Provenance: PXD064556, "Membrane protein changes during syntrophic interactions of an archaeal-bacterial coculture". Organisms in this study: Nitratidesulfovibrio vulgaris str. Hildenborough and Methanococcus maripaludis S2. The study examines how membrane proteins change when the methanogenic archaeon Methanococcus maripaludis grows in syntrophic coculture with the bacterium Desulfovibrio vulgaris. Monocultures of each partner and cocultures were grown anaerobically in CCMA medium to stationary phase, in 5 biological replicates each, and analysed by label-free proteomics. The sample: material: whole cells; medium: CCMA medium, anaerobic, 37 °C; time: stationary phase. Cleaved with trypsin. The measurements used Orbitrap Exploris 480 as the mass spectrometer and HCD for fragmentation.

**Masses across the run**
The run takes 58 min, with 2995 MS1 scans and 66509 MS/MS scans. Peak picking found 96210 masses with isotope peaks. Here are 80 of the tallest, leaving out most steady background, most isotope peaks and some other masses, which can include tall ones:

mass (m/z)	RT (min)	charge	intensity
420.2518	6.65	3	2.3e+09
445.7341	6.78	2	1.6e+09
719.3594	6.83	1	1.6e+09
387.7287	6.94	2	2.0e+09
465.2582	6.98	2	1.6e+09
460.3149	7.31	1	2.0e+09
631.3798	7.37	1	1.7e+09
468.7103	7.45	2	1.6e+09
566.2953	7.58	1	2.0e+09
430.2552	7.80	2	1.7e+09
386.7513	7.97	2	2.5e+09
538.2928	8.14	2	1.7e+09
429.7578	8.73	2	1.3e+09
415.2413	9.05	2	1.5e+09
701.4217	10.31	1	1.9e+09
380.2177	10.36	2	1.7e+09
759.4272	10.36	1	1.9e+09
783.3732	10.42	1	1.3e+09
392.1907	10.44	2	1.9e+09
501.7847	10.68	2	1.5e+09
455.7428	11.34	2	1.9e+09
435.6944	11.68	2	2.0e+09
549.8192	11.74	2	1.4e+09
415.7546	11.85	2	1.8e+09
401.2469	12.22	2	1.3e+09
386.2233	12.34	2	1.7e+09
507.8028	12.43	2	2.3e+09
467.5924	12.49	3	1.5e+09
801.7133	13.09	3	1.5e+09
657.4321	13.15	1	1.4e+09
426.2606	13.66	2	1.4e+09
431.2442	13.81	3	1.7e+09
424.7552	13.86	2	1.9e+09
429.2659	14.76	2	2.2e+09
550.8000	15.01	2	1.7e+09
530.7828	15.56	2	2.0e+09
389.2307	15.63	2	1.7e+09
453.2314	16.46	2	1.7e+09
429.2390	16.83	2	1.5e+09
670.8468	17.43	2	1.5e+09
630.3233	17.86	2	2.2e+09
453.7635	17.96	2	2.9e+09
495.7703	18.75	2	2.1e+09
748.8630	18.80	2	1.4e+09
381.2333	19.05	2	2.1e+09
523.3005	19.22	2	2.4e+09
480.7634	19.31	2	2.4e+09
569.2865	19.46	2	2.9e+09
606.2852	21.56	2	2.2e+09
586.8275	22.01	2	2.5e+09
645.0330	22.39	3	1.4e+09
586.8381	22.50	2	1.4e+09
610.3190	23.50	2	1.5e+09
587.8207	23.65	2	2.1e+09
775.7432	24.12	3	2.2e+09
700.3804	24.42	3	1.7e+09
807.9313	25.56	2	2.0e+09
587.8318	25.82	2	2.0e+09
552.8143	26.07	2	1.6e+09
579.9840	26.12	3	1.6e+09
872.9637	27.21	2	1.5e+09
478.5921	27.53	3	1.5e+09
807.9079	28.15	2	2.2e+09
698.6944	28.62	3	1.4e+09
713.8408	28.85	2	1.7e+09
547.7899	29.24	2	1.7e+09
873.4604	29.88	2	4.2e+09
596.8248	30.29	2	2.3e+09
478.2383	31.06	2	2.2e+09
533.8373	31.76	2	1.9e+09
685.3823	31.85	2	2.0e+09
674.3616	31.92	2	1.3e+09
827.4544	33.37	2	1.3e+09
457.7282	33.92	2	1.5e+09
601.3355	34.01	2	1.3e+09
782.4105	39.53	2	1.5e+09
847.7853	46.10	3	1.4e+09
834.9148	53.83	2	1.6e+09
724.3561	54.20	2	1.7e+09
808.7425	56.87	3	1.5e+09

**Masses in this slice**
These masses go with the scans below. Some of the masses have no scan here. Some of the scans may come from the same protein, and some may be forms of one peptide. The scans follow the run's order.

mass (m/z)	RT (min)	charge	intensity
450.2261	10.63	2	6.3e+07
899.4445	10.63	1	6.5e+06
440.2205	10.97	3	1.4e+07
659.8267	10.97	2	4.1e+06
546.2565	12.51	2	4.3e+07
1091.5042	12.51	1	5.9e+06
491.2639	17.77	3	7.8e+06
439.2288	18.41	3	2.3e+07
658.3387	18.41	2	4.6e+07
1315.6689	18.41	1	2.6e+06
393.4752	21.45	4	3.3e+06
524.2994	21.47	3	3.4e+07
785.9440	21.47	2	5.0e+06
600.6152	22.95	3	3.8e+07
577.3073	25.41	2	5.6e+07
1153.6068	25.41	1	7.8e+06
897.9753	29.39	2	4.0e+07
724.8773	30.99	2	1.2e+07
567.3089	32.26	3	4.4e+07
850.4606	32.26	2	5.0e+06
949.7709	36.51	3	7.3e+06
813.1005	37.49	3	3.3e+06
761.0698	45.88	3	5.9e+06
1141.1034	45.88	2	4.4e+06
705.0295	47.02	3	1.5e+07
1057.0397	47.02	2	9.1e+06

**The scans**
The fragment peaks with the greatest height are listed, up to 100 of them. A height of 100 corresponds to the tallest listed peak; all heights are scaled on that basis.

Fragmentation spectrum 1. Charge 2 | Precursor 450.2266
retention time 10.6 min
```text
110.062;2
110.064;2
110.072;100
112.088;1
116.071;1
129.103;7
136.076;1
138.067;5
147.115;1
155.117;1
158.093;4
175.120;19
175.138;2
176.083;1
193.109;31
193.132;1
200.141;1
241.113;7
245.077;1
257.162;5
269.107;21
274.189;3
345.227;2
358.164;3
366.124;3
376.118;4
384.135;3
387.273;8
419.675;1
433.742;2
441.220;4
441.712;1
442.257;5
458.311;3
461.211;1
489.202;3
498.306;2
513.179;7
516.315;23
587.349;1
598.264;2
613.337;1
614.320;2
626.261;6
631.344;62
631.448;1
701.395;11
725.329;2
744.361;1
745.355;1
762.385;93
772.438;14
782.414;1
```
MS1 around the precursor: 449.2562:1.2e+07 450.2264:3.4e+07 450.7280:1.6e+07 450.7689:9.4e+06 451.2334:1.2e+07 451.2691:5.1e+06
Labelled peaks:
y1+	175.120
y2+	274.189
y3+	387.273
y4+	516.315
y5+	631.344
y6+	762.385
b2+	269.107
b3+	384.135
b4+	513.179
b5+	626.261
b6+	725.329
y1-NH3+	158.093
y2-NH3+	257.162
y4-H2O+	498.306
y5-H2O+	613.337
y5-NH3+	614.320
y6-NH3+	745.355
b3-H2O+	366.124
a2+	241.113
a5+	598.264
precursor-H2O++	441.220
precursor-NH3++	441.712
int(DE)	245.077
int(DEI)	358.164
int(MDE)	376.118
int(MDEI)	489.202
immonium H	110.072
immonium R-NH3	112.088
Peptide call: HMDEIVR - confident, 99%
Source protein: Protein translocase subunit SecA (secA, Q72DV4, Nitratidesulfovibrio vulgaris)
Another precursor seems to contribute: KANELGIR, 2+, precursor 450.77. Ions: b2+ 200.141, y3+ 345.227, y4+ 458.311, y5+ 587.349, y6+ 701.395, y7+ 772.438

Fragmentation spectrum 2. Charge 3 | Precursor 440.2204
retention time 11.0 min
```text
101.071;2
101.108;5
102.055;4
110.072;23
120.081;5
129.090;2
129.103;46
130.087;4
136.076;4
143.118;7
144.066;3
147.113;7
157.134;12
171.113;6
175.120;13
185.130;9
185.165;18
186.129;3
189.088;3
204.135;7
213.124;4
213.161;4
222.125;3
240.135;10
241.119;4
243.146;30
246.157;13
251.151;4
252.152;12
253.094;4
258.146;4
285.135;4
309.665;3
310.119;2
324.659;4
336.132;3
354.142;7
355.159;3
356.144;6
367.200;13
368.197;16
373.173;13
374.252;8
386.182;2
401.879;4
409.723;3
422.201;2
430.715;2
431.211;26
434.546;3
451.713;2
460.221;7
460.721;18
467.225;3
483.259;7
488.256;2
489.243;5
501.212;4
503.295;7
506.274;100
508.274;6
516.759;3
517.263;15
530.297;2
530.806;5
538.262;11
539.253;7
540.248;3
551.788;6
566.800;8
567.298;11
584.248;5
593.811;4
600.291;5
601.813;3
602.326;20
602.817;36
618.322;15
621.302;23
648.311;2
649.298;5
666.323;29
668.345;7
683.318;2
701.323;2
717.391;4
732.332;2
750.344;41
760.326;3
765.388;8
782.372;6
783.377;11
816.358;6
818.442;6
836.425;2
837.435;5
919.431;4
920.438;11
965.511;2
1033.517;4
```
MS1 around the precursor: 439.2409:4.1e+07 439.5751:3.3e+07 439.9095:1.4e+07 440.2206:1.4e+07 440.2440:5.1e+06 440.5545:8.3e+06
Labelled peaks:
y1+	175.120
y2+	246.157
y3+	374.252
y4+	503.295
y4++	252.152
y5+	618.322
y5++	309.665
y6+	717.391
y7+	818.442
y7++	409.723
y8+	965.511
y8++	483.259
y9++	551.788
y9+++	368.197
y10+++	401.879
b3+	354.142
b4+	501.212
b6+	701.323
b7+	816.358
y4-H2O++	243.146
b3-H2O+	336.132
b5-H2O+	584.248
b6-H2O+	683.318
a2+	189.088
precursor-NH3+++	434.546
int(DEK)	373.173
int(THF)	386.182
immonium K	101.108
immonium E	102.055
immonium H	110.072
immonium F	120.081
Peptide call: DTHFTVDEKAR - confident, 99%
Source protein: Protein translocase subunit SecA (secA, Q72DV4, Nitratidesulfovibrio vulgaris)
Another precursor seems to contribute: IVQAYER, 2+, precursor 439.74. Ions: b2+ 213.161, y3+ 467.225, y4+ 538.262, y5+ 666.323, y6+ 765.388

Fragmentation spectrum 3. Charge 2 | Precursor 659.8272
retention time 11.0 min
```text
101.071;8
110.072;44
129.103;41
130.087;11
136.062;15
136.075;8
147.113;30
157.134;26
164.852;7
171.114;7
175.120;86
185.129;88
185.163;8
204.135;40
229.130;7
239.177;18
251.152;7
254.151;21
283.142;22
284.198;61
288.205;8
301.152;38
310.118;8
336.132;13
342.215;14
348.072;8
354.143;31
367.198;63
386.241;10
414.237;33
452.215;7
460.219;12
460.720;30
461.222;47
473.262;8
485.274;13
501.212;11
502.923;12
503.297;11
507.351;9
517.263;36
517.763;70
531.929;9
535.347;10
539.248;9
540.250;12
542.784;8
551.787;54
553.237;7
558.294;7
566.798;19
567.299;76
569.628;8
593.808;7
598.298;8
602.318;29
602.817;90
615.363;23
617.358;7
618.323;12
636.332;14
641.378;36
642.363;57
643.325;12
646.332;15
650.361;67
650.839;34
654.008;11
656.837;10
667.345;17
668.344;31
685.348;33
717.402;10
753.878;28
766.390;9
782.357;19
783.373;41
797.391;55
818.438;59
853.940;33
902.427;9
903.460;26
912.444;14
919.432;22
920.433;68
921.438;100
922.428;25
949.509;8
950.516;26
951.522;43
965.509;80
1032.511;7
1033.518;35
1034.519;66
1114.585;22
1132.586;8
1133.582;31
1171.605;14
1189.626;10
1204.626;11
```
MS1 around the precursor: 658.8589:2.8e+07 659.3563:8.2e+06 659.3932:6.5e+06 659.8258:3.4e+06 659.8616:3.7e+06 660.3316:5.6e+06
The same neutral mass as scan 2, in a different charge state and at about the same time. Recurring here: scan 2's b4+, y1+, y4+, y5+, y6+, y7+, y8+ and y9++.
Labelled peaks:
y1+	175.120
y4+	503.297
y5+	618.323
y6+	717.402
y7+	818.438
y8+	965.509
y9++	551.787
y10++	602.318
b3+	354.143
b4+	501.212
y2-NH3+	229.130
y5-NH3++	301.152
y9-H2O++	542.784
b3-H2O+	336.132
immonium H	110.072
Peptide call: DTHFTVDEKAR - confident, 99%
Source protein: Protein translocase subunit SecA (secA, Q72DV4, Nitratidesulfovibrio vulgaris)
Another precursor seems to contribute: IAVLHDKGDYGK, 2+, precursor 658.36. Ions: y1+ 147.113, b2+ 185.129, y2+ 204.135, b3+ 284.198, y3+ 367.198, y5+ 539.248, y6+ 667.345, y8+ 919.432, b9+ 949.509, y9+ 1032.511

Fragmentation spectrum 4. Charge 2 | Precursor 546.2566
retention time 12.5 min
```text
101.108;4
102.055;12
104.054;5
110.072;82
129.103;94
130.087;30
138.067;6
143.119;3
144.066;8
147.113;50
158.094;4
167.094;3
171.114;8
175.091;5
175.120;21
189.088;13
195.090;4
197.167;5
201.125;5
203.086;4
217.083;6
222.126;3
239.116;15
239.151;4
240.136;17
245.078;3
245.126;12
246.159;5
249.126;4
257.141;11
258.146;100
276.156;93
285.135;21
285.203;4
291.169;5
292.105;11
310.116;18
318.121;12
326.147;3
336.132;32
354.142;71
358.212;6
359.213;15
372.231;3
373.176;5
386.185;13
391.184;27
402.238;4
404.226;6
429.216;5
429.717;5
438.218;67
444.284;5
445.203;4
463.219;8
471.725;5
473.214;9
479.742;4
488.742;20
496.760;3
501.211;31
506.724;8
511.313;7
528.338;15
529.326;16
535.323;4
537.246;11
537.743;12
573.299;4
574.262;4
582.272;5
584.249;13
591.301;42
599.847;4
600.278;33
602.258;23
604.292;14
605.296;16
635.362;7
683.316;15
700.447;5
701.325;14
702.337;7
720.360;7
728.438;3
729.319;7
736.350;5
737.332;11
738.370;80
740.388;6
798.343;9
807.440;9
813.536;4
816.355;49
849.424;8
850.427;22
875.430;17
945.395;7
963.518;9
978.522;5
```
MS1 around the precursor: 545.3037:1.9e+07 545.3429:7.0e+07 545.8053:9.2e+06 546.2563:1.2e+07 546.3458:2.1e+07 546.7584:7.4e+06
Compared with scan 2, the neutral mass is about 227.14 Da lighter. The peaks in common include scan 2's b3+, b4+, b6+ and b7+. Shifted by that mass: that scan's y3+ to 147.113 (y1+ here), y4+ to 276.156 (y2+ here), y5+ to 391.184 (y3+ here), y7+ to 591.301 (y5+ here), y8+ to 738.370 (y6+ here).
Labelled peaks:
y1+	147.113
y2+	276.156
y3+	391.184
y5+	591.301
y6+	738.370
y7+	875.430
y7++	438.218
y8++	488.742
b2+	217.083
b3+	354.142
b4+	501.211
b5+	602.258
b6+	701.325
b7+	816.355
b8+	945.395
y1-H2O+	129.103
y1-NH3+	130.087
y2-H2O+	258.146
y3-H2O+	373.176
y6-H2O+	720.360
y7-H2O++	429.216
b3-H2O+	336.132
b5-H2O+	584.249
b6-H2O+	683.316
b7-H2O+	798.343
a2+	189.088
a3+	326.147
a4+	473.214
a5+	574.262
precursor-H2O++	537.246
precursor-NH3++	537.743
int(TV)	201.125
int(TH)	239.116
int(DE)	245.078
int(FT)	249.126
int(HF-CO)	257.141
int(HF)	285.135
int(THF)	386.185
int(FTVD)	463.219
immonium K	101.108
immonium E	102.055
immonium H	110.072
y7-H2O++ isotope	429.717
Peptide call: DTHFTVDEK - confident, 99%
Source protein: Protein translocase subunit SecA (secA, Q72DV4, Nitratidesulfovibrio vulgaris)

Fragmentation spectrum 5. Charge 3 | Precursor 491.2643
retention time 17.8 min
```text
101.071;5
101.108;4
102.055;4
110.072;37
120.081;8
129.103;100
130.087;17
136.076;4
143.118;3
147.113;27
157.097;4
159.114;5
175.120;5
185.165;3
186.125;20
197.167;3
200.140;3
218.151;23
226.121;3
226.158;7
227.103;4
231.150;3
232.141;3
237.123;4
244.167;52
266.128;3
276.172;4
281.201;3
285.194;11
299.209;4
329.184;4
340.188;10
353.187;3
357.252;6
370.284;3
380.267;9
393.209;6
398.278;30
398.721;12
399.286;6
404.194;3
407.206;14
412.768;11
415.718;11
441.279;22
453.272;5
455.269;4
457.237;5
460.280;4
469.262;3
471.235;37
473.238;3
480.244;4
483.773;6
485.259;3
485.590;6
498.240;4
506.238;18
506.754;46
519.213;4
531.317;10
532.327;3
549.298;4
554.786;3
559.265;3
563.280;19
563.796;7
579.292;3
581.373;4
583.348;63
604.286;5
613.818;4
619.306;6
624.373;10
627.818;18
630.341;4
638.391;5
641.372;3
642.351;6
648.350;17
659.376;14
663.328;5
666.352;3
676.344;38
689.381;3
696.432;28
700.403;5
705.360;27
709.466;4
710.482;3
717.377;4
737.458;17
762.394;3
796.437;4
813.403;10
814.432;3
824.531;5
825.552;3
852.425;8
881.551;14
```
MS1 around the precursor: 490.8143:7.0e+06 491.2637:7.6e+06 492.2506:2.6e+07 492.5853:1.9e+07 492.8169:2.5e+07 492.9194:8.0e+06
Labelled peaks:
y1+	147.113
y2+	218.151
y4+	460.280
y5+	531.317
y6+	659.376
y7+	796.437
y7++	398.721
y9++	483.773
b4+	506.238
b6+	676.344
b7+	813.403
b7++	407.206
b8++	471.235
b9++	506.754
b11++	627.818
y1-H2O+	129.103
y1-NH3+	130.087
y2-H2O+	200.140
y3-H2O+	329.184
y6-NH3+	642.351
b9-NH3++	498.240
b10-NH3++	554.786
b11-NH3++	619.306
a6+	648.350
precursor-H2O+++	485.259
precursor-NH3+++	485.590
immonium Q	101.071
immonium K	101.108
immonium E	102.055
immonium H	110.072
immonium F	120.081
Peptide call: RFSDGLHQALEAK - confident, 99%
Source protein: Protein translocase subunit SecA (secA, Q72DV4, Nitratidesulfovibrio vulgaris)
Another precursor seems to contribute: VGKLPEIPK, 2+, precursor 490.81. Ions: b2+ 157.097, y2+ 244.167, b3+ 285.194, y3+ 357.252, b4+ 398.278, y5+ 583.348, b6+ 624.373, y6+ 696.432, b7+ 737.458, y7+ 824.531, y8+ 881.551

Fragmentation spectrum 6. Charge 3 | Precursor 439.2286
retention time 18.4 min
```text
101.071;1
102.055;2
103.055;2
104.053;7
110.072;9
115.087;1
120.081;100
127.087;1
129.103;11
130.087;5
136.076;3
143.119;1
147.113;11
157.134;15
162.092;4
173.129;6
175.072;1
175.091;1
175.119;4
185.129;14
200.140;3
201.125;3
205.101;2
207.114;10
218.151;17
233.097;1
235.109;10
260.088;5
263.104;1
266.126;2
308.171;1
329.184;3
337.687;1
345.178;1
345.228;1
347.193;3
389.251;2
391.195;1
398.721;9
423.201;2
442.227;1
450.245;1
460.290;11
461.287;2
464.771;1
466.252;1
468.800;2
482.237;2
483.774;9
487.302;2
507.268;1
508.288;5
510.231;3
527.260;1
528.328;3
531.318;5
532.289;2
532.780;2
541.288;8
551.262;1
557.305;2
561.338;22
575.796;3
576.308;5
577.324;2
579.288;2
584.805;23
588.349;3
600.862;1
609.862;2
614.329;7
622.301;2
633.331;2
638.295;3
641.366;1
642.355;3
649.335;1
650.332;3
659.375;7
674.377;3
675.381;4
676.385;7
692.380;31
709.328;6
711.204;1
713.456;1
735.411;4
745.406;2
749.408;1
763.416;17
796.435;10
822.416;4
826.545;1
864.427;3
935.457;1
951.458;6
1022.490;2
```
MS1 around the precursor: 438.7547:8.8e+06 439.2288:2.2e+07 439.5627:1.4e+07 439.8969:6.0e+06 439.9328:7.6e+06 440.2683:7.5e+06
Compared with scan 5, this peptide measures about 156.11 Da lighter. Shared peaks include scan 5's y1+, y2+, y5+, y6+, y7+, y7++ and y9++.
Labelled peaks:
y1+	147.113
y2+	218.151
y3+	347.193
y5+	531.318
y6+	659.375
y7+	796.435
y7++	398.721
y9++	483.774
y10++	541.288
y11++	584.805
b2+	235.109
y1-H2O+	129.103
y1-NH3+	130.087
y2-H2O+	200.140
y2-NH3+	201.125
y3-H2O+	329.184
y6-H2O+	641.366
y6-NH3+	642.355
y10-NH3++	532.780
y11-H2O++	575.796
a2+	207.114
int(SDG)	260.088
int(HQ)	266.126
int(GLH)	308.171
int(DGLH)	423.201
int(LHQA)	450.245
immonium Q	101.071
immonium E	102.055
immonium H	110.072
immonium F	120.081
Peptide call: FSDGLHQALEAK - confident, 99%
Source protein: Protein translocase subunit SecA (secA, Q72DV4, Nitratidesulfovibrio vulgaris)
Another precursor seems to contribute: LAMTATIR, 2+, precursor 438.75. Ions: y1+ 175.119, b2+ 185.129, y3+ 389.251, y4+ 460.290, y5+ 561.338, y6+ 692.380, y7+ 763.416

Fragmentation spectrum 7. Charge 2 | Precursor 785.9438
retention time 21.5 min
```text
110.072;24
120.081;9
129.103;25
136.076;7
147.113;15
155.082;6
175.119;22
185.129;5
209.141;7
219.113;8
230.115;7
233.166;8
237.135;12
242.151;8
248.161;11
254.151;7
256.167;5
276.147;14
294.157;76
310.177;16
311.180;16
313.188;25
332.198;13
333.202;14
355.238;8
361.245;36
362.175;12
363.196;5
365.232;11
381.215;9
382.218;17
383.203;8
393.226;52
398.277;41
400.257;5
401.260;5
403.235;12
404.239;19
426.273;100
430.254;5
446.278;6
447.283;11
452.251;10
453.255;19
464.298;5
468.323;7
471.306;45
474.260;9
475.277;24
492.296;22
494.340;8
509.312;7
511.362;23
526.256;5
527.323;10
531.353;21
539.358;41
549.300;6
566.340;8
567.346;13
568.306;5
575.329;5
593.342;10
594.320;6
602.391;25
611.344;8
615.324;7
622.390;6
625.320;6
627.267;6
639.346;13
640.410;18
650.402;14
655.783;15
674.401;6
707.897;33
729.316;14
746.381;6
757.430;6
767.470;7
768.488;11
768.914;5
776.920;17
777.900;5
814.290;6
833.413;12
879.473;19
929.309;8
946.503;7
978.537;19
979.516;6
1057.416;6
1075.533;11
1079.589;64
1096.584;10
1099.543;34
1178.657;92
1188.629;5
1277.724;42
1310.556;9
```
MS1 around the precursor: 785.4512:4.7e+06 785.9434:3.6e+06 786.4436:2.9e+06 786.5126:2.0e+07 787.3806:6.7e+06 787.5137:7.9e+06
Labelled peaks:
y1+	175.119
y5+	650.402
y7+	879.473
y8+	978.537
y9+	1079.589
y10+	1178.657
y11+	1277.724
y12++	707.897
y13++	757.430
b3+	294.157
b4+	393.226
b5+	492.296
b6+	593.342
b3-H2O+	276.147
b6-H2O+	575.329
b7-H2O+	674.401
a2+	129.103
a4+	365.232
a5+	464.298
immonium H	110.072
immonium Y	136.076
Peptide call: GVHVVTVNDYLAKR - confident, 99%
Source protein: Protein translocase subunit SecA (secA, Q72DV4, Nitratidesulfovibrio vulgaris)

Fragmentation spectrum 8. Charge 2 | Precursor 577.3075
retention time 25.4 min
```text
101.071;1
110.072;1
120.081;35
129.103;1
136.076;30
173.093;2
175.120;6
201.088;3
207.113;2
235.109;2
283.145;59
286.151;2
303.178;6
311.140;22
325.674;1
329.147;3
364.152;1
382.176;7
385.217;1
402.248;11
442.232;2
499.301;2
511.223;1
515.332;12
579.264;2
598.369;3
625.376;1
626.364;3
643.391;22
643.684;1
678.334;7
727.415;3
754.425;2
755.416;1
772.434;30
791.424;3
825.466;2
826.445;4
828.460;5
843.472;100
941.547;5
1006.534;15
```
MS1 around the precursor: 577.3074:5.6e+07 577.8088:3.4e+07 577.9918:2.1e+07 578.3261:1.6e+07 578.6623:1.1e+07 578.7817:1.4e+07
Labelled peaks:
y1+	175.120
y2+	303.178
y3+	402.248
y4+	515.332
y5+	643.391
y6+	772.434
y7+	843.472
y8+	1006.534
b2+	311.140
b3+	382.176
b4+	511.223
y2-NH3+	286.151
y3-NH3+	385.217
y5-NH3+	626.364
y6-H2O+	754.425
y7-H2O+	825.466
y7-NH3+	826.445
a2+	283.145
int(AE-CO)	173.093
int(AE)	201.088
int(YA-CO)	207.113
int(YA)	235.109
int(AEQ)	329.147
int(YAE)	364.152
int(AEQL)	442.232
immonium Q	101.071
immonium F	120.081
immonium Y	136.076
Peptide call: FYAEQLVQR - confident, 99%
Source protein: Protein translocase subunit SecA (secA, Q72DV4, Nitratidesulfovibrio vulgaris)
Another precursor seems to contribute: AAGHGANVIITEVNPIR, 3+, precursor 577.99. Ions: y4+ 499.301, b7+ 579.264, y5+ 598.369, b8+ 678.334, y6+ 727.415, b9+ 791.424, y7+ 828.460, y8+ 941.547

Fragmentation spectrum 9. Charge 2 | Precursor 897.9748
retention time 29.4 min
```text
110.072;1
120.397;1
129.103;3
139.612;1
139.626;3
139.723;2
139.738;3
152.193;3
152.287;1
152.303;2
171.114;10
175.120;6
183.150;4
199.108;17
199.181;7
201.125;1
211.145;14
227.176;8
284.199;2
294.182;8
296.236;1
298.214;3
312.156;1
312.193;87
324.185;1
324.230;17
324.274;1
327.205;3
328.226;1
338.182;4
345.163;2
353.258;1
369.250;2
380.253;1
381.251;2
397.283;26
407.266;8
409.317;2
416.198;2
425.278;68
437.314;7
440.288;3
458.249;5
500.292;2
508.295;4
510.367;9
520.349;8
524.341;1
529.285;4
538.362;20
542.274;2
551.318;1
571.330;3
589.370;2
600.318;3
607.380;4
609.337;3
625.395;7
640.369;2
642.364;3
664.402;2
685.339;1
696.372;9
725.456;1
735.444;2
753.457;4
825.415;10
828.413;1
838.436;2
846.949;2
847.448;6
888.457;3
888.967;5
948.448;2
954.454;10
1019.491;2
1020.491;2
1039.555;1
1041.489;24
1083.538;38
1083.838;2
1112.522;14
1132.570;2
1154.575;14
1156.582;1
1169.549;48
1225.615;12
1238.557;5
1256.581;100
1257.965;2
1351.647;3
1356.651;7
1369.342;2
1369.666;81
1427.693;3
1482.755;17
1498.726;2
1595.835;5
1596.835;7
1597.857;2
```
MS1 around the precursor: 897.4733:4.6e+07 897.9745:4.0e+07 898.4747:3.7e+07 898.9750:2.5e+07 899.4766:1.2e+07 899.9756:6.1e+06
Labelled peaks:
y1+	175.120
y2+	338.182
y4+	508.295
y5+	609.337
y6+	696.372
y7+	825.415
y8+	954.454
y9+	1041.489
y10+	1112.522
y11+	1169.549
y12+	1256.581
y13+	1369.666
y13++	685.339
y14+	1482.755
y15+	1595.835
y16++	846.949
b2+	199.108
b3+	312.193
b4+	425.278
b5+	538.362
b6+	625.395
b8+	753.457
y13-H2O+	1351.647
y16-NH3++	838.436
b3-H2O+	294.182
b4-H2O+	407.266
b5-H2O+	520.349
b6-H2O+	607.380
b7-H2O+	664.402
b8-H2O+	735.444
a2+	171.114
a3+	284.199
a4+	397.283
a5+	510.367
a8+	725.456
int(PL-CO)	183.150
int(LI-CO)	199.181
int(IS)	201.125
int(PL)	211.145
int(LI)	227.176
int(PLI)	324.230
int(PLII)	437.314
y16++ isotope	847.448
y15+ isotope	1596.835
Peptide call: TPLIISGASEESTGLYR isolated at M+1 - confident, 99%
Source protein: Protein translocase subunit SecA (secA, Q72DV4, Nitratidesulfovibrio vulgaris)

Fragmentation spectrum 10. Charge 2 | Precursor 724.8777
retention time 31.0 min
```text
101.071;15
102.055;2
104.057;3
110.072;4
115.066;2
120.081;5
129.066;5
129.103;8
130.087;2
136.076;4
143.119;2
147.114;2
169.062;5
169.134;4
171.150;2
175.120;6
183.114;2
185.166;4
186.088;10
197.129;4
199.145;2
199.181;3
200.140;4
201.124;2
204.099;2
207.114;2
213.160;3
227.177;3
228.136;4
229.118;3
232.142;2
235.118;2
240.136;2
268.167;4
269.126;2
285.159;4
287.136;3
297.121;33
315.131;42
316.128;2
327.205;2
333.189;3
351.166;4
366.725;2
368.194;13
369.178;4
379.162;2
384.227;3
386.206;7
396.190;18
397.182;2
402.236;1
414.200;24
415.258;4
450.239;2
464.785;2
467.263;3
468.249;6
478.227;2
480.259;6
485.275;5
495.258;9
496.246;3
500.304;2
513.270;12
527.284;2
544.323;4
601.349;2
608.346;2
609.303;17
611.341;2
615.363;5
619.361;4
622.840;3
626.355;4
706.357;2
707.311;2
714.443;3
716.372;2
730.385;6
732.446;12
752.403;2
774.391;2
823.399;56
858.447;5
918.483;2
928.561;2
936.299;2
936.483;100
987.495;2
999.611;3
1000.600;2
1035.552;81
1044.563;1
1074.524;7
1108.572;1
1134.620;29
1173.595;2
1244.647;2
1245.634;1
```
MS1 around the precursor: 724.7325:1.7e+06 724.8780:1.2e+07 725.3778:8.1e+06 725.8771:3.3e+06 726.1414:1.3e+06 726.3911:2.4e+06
Labelled peaks:
y1+	175.120
y2+	232.142
y3+	333.189
y4+	480.259
y5+	609.303
y7+	823.399
y8+	936.483
y9+	1035.552
y10+	1134.620
b3+	315.131
b4+	414.200
b5+	513.270
b6+	626.355
y11-H2O++	622.840
b2-H2O+	169.062
b3-H2O+	297.121
b4-H2O+	396.190
b5-H2O+	495.258
b5-NH3+	496.246
b6-H2O+	608.346
a1+	102.055
a3+	287.136
a4+	386.206
a5+	485.275
int(VV-CO)	171.150
int(VI-CO)	185.166
int(GQ)	186.088
int(VV)	199.145
int(QV-CO)	200.140
int(VI)	213.160
int(QV)	228.136
int(GQV)	285.159
int(QVV)	327.205
int(GQVV)	384.227
immonium Q	101.071
immonium F	120.081
Peptide call: EGQVVIVDEFTGR - confident, 99%
Source protein: Protein translocase subunit SecA (secA, Q72DV4, Nitratidesulfovibrio vulgaris)
Another precursor seems to contribute: HPALSIIPVAVSEQDAGALQR, 3+, precursor 724.74. Ions: b2+ 235.118, y5+ 544.323, y6+ 615.363, b6+ 619.361, y7+ 730.385, b7+ 732.446, y8+ 858.447, b9+ 928.561, y9+ 987.495, y10+ 1074.524, y11+ 1173.595

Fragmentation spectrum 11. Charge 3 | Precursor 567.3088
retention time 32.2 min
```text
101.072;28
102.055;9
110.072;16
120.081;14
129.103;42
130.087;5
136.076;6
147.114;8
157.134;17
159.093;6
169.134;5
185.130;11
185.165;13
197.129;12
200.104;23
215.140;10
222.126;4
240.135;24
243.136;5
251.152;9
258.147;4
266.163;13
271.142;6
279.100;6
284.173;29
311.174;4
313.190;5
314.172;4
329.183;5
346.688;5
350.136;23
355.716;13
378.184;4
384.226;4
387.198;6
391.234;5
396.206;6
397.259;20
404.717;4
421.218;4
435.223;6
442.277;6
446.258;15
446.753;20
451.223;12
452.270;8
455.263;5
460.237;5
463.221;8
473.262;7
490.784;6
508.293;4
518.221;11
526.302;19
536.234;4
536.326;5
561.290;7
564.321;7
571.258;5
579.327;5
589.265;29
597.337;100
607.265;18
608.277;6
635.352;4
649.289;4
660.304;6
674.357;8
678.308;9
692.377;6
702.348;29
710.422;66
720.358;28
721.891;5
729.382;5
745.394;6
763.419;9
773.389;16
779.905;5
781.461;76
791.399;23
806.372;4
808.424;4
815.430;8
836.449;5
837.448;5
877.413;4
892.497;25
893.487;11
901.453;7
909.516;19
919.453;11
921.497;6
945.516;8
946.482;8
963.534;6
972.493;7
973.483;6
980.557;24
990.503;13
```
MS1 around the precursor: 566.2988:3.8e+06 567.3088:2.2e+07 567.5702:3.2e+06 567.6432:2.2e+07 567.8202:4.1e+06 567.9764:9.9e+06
Labelled peaks:
y1+	147.114
y2+	284.173
y3+	397.259
y4+	526.302
y5+	597.337
y6+	710.422
y6++	355.716
y7+	781.461
y7++	391.234
y8+	909.516
y8++	455.263
y9+	980.557
y9++	490.784
y13++	721.891
b2+	258.147
b4+	536.234
b6+	720.358
b7+	791.399
b7++	396.206
b8+	919.453
b8++	460.237
b9+	990.503
y1-H2O+	129.103
y1-NH3+	130.087
y2-H2O+	266.163
y4-H2O+	508.293
y5-H2O+	579.327
y8-NH3+	892.497
y8-H2O++	446.258
y8-NH3++	446.753
y9-NH3+	963.534
b2-H2O+	240.135
b4-H2O+	518.221
b5-H2O+	589.265
b6-H2O+	702.348
b7-H2O+	773.389
b7-H2O++	387.198
b8-H2O+	901.453
b8-H2O++	451.223
b9-H2O+	972.493
a1+	102.055
int(AI-CO)	157.134
int(AI)	185.130
int(AQ)	200.104
int(EL-CO)	215.140
int(EL)	243.136
int(LH)	251.152
int(AQA)	271.142
int(YD)	279.100
int(IAQ)	313.190
int(IAE)	314.172
int(YDA)	350.136
int(AIAQ)	384.226
int(YDAI)	463.221
immonium Q	101.072
immonium H	110.072
immonium Y	136.076
Peptide call: EKYDAIAQAIAELHK - confident, 99%
Source protein: Protein translocase subunit SecA (secA, Q72DV4, Nitratidesulfovibrio vulgaris)

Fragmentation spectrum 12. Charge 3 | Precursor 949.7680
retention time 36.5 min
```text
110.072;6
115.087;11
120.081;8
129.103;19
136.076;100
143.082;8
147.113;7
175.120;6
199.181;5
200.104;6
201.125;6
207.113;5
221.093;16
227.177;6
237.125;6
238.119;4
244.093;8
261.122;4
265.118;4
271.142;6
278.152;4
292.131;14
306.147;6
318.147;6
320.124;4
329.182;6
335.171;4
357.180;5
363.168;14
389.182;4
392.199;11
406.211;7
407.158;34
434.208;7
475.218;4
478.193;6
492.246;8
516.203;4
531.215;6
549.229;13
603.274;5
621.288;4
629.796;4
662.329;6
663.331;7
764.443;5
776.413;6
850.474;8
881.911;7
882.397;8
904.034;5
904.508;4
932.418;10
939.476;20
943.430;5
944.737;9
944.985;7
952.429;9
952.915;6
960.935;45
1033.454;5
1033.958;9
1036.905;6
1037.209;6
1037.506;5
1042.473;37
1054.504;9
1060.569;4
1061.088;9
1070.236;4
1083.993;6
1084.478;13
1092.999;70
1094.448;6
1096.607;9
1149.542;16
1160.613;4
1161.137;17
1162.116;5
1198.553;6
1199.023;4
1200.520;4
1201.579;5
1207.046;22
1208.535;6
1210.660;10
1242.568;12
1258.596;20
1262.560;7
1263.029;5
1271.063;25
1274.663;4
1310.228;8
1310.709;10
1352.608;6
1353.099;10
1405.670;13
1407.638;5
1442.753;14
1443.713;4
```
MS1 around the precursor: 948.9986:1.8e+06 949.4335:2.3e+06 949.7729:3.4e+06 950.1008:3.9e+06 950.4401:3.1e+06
Labelled peaks:
y1+	147.113
y2+	278.152
y3+	392.199
y5+	663.331
y6+	776.413
y7+	939.476
y8+	1054.504
y9+	1201.579
y10+	1258.596
y10++	629.796
y11+	1405.670
y14++	881.911
y15++	932.418
y16++	960.935
y17++	1042.473
y18++	1092.999
y19++	1149.542
y20++	1207.046
y21++	1242.568
y22++	1271.063
y23++	1352.608
b2+	143.082
b3+	306.147
b4+	363.168
b5+	434.208
b6+	549.229
b7+	662.329
b11+	1084.478
b12+	1198.553
y1-H2O+	129.103
y2-NH3+	261.122
y10-NH3++	621.288
y16-NH3++	952.429
y17-H2O++	1033.454
y17-NH3++	1033.958
y18-H2O++	1083.993
y22-NH3++	1262.560
b6-H2O+	531.215
a2+	115.087
a4+	335.171
a5+	406.211
precursor-H2O+++	943.430
int(YG)	221.093
int(TY-CO)	237.125
int(NE)	244.093
int(TY)	265.118
int(AYG)	292.131
int(GFD)	320.124
int(GADI)	357.180
int(YGAD)	407.158
immonium F	120.081
immonium Y	136.076
y23++ isotope	1353.099
Peptide call: AAYGADITYGTNNEFGFDYLRDNMK isolated at M+1 - confident, 99%
Source protein: Protein translocase subunit SecA (secA, Q72DV4, Nitratidesulfovibrio vulgaris)

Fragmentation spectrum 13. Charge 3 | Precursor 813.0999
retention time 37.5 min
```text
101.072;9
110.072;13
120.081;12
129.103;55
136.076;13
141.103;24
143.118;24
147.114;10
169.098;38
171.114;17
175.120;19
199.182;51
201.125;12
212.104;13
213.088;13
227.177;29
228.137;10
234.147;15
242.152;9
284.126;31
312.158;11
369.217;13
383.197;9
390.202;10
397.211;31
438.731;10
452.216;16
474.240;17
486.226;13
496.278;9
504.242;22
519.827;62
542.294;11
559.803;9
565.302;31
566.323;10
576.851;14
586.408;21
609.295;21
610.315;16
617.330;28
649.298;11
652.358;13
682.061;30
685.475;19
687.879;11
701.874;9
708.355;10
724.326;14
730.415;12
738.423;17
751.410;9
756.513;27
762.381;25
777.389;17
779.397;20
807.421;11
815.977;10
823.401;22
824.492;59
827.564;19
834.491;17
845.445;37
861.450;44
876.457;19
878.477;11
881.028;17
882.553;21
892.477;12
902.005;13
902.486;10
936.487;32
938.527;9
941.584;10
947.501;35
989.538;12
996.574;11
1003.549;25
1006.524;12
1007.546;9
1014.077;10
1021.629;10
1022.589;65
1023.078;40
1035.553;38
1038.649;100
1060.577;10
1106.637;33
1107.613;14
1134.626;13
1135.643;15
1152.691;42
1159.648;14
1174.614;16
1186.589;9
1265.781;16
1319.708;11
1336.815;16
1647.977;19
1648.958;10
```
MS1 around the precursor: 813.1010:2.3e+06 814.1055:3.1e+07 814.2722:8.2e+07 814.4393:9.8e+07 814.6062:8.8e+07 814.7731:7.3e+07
Against scan 10, the neutral mass is about 988.54 Da heavier. The peaks in common include that scan's y1+, y5+, y7+, y8+, y9+ and y10+.
Labelled peaks:
y1+	175.120
y5+	609.295
y6+	724.326
y7+	823.401
y8+	936.487
y9+	1035.553
y10+	1134.626
y12+	1319.708
b4+	486.226
b5+	649.298
b6+	762.381
b7+	861.450
b8+	989.538
b9++	559.803
b12++	701.874
b13++	751.410
precursor-NH3+++	807.421
immonium Q	101.072
immonium F	120.081
immonium Y	136.076
Peptide call: RDVDYIVKEGQVVIVDEFTGR - confident, 99%
Source protein: Protein translocase subunit SecA (secA, Q72DV4, Nitratidesulfovibrio vulgaris)
Another precursor seems to contribute: LLPAPADLPDVALNPNAAVVLAKR, 3+, precursor 813.48. Ions: b2+ 227.177, y5+ 586.408, y6+ 685.475, y7+ 756.513, b10+ 1003.549, y10+ 1038.649, y11+ 1152.691, y12+ 1265.781, y13+ 1336.815

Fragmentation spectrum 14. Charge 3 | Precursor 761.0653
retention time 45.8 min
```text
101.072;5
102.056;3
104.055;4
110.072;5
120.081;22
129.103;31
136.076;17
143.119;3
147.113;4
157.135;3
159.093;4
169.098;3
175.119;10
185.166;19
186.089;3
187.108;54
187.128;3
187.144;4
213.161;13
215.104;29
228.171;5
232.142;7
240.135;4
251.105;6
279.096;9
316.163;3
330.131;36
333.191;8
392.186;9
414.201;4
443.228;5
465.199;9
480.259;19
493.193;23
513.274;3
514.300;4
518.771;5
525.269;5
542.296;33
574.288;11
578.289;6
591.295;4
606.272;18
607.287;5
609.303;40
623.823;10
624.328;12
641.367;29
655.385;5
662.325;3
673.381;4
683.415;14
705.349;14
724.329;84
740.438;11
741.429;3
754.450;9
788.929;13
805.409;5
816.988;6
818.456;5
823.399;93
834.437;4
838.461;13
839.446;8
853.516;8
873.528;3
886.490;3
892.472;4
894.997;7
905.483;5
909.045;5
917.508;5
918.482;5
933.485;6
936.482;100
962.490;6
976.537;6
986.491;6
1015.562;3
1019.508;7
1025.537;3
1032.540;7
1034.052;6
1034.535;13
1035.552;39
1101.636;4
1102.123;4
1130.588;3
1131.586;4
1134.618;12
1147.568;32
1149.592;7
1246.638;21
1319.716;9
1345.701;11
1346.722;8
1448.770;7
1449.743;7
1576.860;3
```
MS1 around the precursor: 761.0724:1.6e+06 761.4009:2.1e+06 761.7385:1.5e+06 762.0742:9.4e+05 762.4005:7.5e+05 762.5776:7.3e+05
Compared with scan 13, the neutral mass is about 156.10 Da lighter. The peaks in common include scan 13's y1+, y5+, y6+, y7+, y8+, y9+, y10+ and y12+. Shifted by that mass, divided by the ion's charge: that scan's b4+ to 330.131 (b3+ here), b5+ to 493.193 (b4+ here), b6+ to 606.272 (b5+ here), b7+ to 705.349 (b6+ here), b12++ to 623.823 (b11++ here).
Labelled peaks:
y1+	175.119
y2+	232.142
y3+	333.191
y4+	480.259
y5+	609.303
y6+	724.329
y7+	823.399
y8+	936.482
y9+	1035.552
y10+	1134.618
y12+	1319.716
y14+	1576.860
y14++	788.929
y15++	838.461
y16++	894.997
y17++	976.537
y18++	1034.052
b2+	215.104
b3+	330.131
b4+	493.193
b5+	606.272
b6+	705.349
b8+	962.490
b9+	1019.508
b10+	1147.568
b10++	574.288
b11+	1246.638
b11++	623.823
b12+	1345.701
b18++	1025.537
y3-NH3+	316.163
y5-H2O+	591.295
y8-H2O+	918.482
y16-NH3++	886.490
b16-H2O++	892.472
a2+	187.108
a4+	465.199
a5+	578.289
int(IV-CO)	185.166
int(GQ)	186.089
int(IV)	213.161
int(VK)	228.171
int(DYI)	392.186
int(EGQV)	414.201
int(KEGQ)	443.228
immonium Q	101.072
immonium E	102.056
immonium F	120.081
immonium Y	136.076
b11++ isotope	624.328
Peptide call: DVDYIVKEGQVVIVDEFTGR - confident, 99%
Source protein: Protein translocase subunit SecA (secA, Q72DV4, Nitratidesulfovibrio vulgaris)

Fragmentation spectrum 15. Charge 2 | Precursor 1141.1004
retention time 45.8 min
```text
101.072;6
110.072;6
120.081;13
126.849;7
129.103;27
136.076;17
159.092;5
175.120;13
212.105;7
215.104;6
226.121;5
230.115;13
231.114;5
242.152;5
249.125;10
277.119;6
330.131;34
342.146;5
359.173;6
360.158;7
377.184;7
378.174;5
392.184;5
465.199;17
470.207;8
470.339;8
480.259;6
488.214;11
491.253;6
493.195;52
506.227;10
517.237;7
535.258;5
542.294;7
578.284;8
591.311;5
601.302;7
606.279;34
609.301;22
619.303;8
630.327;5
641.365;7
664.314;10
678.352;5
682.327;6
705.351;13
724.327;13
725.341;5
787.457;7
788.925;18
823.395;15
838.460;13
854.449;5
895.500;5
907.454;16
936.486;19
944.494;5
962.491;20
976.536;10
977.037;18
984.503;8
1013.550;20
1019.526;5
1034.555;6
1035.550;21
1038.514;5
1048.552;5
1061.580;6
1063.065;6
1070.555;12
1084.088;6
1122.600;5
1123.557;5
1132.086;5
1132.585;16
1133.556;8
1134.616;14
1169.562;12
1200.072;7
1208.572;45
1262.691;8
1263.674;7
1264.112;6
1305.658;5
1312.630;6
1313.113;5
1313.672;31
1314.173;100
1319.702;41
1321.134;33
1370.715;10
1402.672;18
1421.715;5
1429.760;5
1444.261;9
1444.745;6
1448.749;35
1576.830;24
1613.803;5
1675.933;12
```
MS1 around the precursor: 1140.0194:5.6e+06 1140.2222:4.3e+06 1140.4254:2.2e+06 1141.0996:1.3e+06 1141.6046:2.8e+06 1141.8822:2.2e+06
The same neutral mass as scan 14, at another charge and at about the same time. Recurring here: that scan's y8+, y9+, y10+, y12+, y14+, y14++, y15++ and y17++.
Labelled peaks:
y1+	175.120
y4+	480.259
y5+	609.301
y6+	724.327
y7+	823.395
y8+	936.486
y9+	1035.550
y10+	1134.616
y11+	1262.691
y12+	1319.702
y13+	1448.749
y14+	1576.830
y14++	788.925
y15+	1675.933
y15++	838.460
y17++	976.536
b2+	215.104
b3+	330.131
b4+	493.195
b5+	606.279
b6+	705.351
b8+	962.491
a4+	465.199
a5+	578.284
precursor-H2O++	1132.086
precursor-NH3++	1132.585
int(DYI)	392.184
int(VDYI)	491.253
immonium Q	101.072
immonium F	120.081
immonium Y	136.076
y17++ isotope	977.037
Peptide call: DVDYIVKEGQVVIVDEFTGR - confident, 99%
Source protein: Protein translocase subunit SecA (secA, Q72DV4, Nitratidesulfovibrio vulgaris)

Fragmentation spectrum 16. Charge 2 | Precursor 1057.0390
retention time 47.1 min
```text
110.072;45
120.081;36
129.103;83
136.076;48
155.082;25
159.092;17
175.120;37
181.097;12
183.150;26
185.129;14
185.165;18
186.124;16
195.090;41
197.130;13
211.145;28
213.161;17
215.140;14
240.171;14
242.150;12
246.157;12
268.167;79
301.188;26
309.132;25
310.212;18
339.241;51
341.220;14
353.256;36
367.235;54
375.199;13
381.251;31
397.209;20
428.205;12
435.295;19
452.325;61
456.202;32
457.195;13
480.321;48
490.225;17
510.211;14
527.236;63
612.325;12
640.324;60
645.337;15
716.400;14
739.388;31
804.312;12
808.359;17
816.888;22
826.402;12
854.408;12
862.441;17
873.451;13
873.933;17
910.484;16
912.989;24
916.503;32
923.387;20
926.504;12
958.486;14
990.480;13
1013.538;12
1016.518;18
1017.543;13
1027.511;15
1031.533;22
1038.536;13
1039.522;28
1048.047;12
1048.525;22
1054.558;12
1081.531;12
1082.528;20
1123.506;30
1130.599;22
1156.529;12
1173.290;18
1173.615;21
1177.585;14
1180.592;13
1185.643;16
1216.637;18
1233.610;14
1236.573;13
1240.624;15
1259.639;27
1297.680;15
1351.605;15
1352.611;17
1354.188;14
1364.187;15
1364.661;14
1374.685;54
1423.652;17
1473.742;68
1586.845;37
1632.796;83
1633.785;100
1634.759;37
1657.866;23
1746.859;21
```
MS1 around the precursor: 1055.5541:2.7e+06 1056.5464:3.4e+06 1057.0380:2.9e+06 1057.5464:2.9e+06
Labelled peaks:
y1+	175.120
y2+	246.157
y3+	375.199
y4+	490.225
y6+	716.400
y8+	916.503
y9+	1031.533
y10+	1130.599
y11+	1259.639
y12+	1374.685
y13+	1473.742
y14+	1586.845
y15+	1657.866
b2+	195.090
b3+	309.132
b4+	456.202
b5+	527.236
b6+	640.324
b7+	739.388
b8+	854.408
b10+	1082.528
y9-H2O+	1013.538
b5-NH3+	510.211
a4+	428.205
a6+	612.325
precursor-H2O++	1048.047
precursor-NH3++	1048.525
immonium H	110.072
immonium F	120.081
Peptide call: GHNFAIVDEVDSILIDEAR - confident, 99%
Source protein: Protein translocase subunit SecA (secA, Q72DV4, Nitratidesulfovibrio vulgaris)

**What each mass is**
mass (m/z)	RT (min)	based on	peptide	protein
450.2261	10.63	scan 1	HMDEIVR	secA
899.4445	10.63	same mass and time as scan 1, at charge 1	HMDEIVR	secA
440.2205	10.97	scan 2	DTHFTVDEKAR	secA
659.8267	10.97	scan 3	DTHFTVDEKAR	secA
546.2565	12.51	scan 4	DTHFTVDEK	secA
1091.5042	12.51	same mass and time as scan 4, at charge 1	DTHFTVDEK	secA
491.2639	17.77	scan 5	RFSDGLHQALEAK	secA
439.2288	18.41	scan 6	FSDGLHQALEAK	secA
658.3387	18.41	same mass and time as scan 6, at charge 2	FSDGLHQALEAK	secA
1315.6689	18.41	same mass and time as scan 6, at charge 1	FSDGLHQALEAK	secA
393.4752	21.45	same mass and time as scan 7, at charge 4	GVHVVTVNDYLAKR	secA
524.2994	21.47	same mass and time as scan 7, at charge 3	GVHVVTVNDYLAKR	secA
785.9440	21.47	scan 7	GVHVVTVNDYLAKR	secA
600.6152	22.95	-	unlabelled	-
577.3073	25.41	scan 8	FYAEQLVQR	secA
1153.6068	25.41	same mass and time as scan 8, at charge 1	FYAEQLVQR	secA
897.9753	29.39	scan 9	TPLIISGASEESTGLYR isolated at M+1	secA
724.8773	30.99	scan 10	EGQVVIVDEFTGR	secA
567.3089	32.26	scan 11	EKYDAIAQAIAELHK	secA
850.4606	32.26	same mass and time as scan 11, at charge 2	EKYDAIAQAIAELHK	secA
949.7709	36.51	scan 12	AAYGADITYGTNNEFGFDYLRDNMK isolated at M+1	secA
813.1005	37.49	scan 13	RDVDYIVKEGQVVIVDEFTGR	secA
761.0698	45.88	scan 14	DVDYIVKEGQVVIVDEFTGR	secA
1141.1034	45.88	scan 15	DVDYIVKEGQVVIVDEFTGR	secA
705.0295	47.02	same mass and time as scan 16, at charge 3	GHNFAIVDEVDSILIDEAR	secA
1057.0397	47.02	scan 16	GHNFAIVDEVDSILIDEAR	secA

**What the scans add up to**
- Scans 1, 2, 3, 4, 5, 6, 7, 8, 9, 10, 11, 12, 13, 14, 15 and 16: 14 peptides of Protein translocase subunit SecA (secA, Q72DV4, Nitratidesulfovibrio vulgaris). These scans cover residues 125-138, 168-244, 249-259, 304-324, 330-342 and 415-429 of its 833 residues.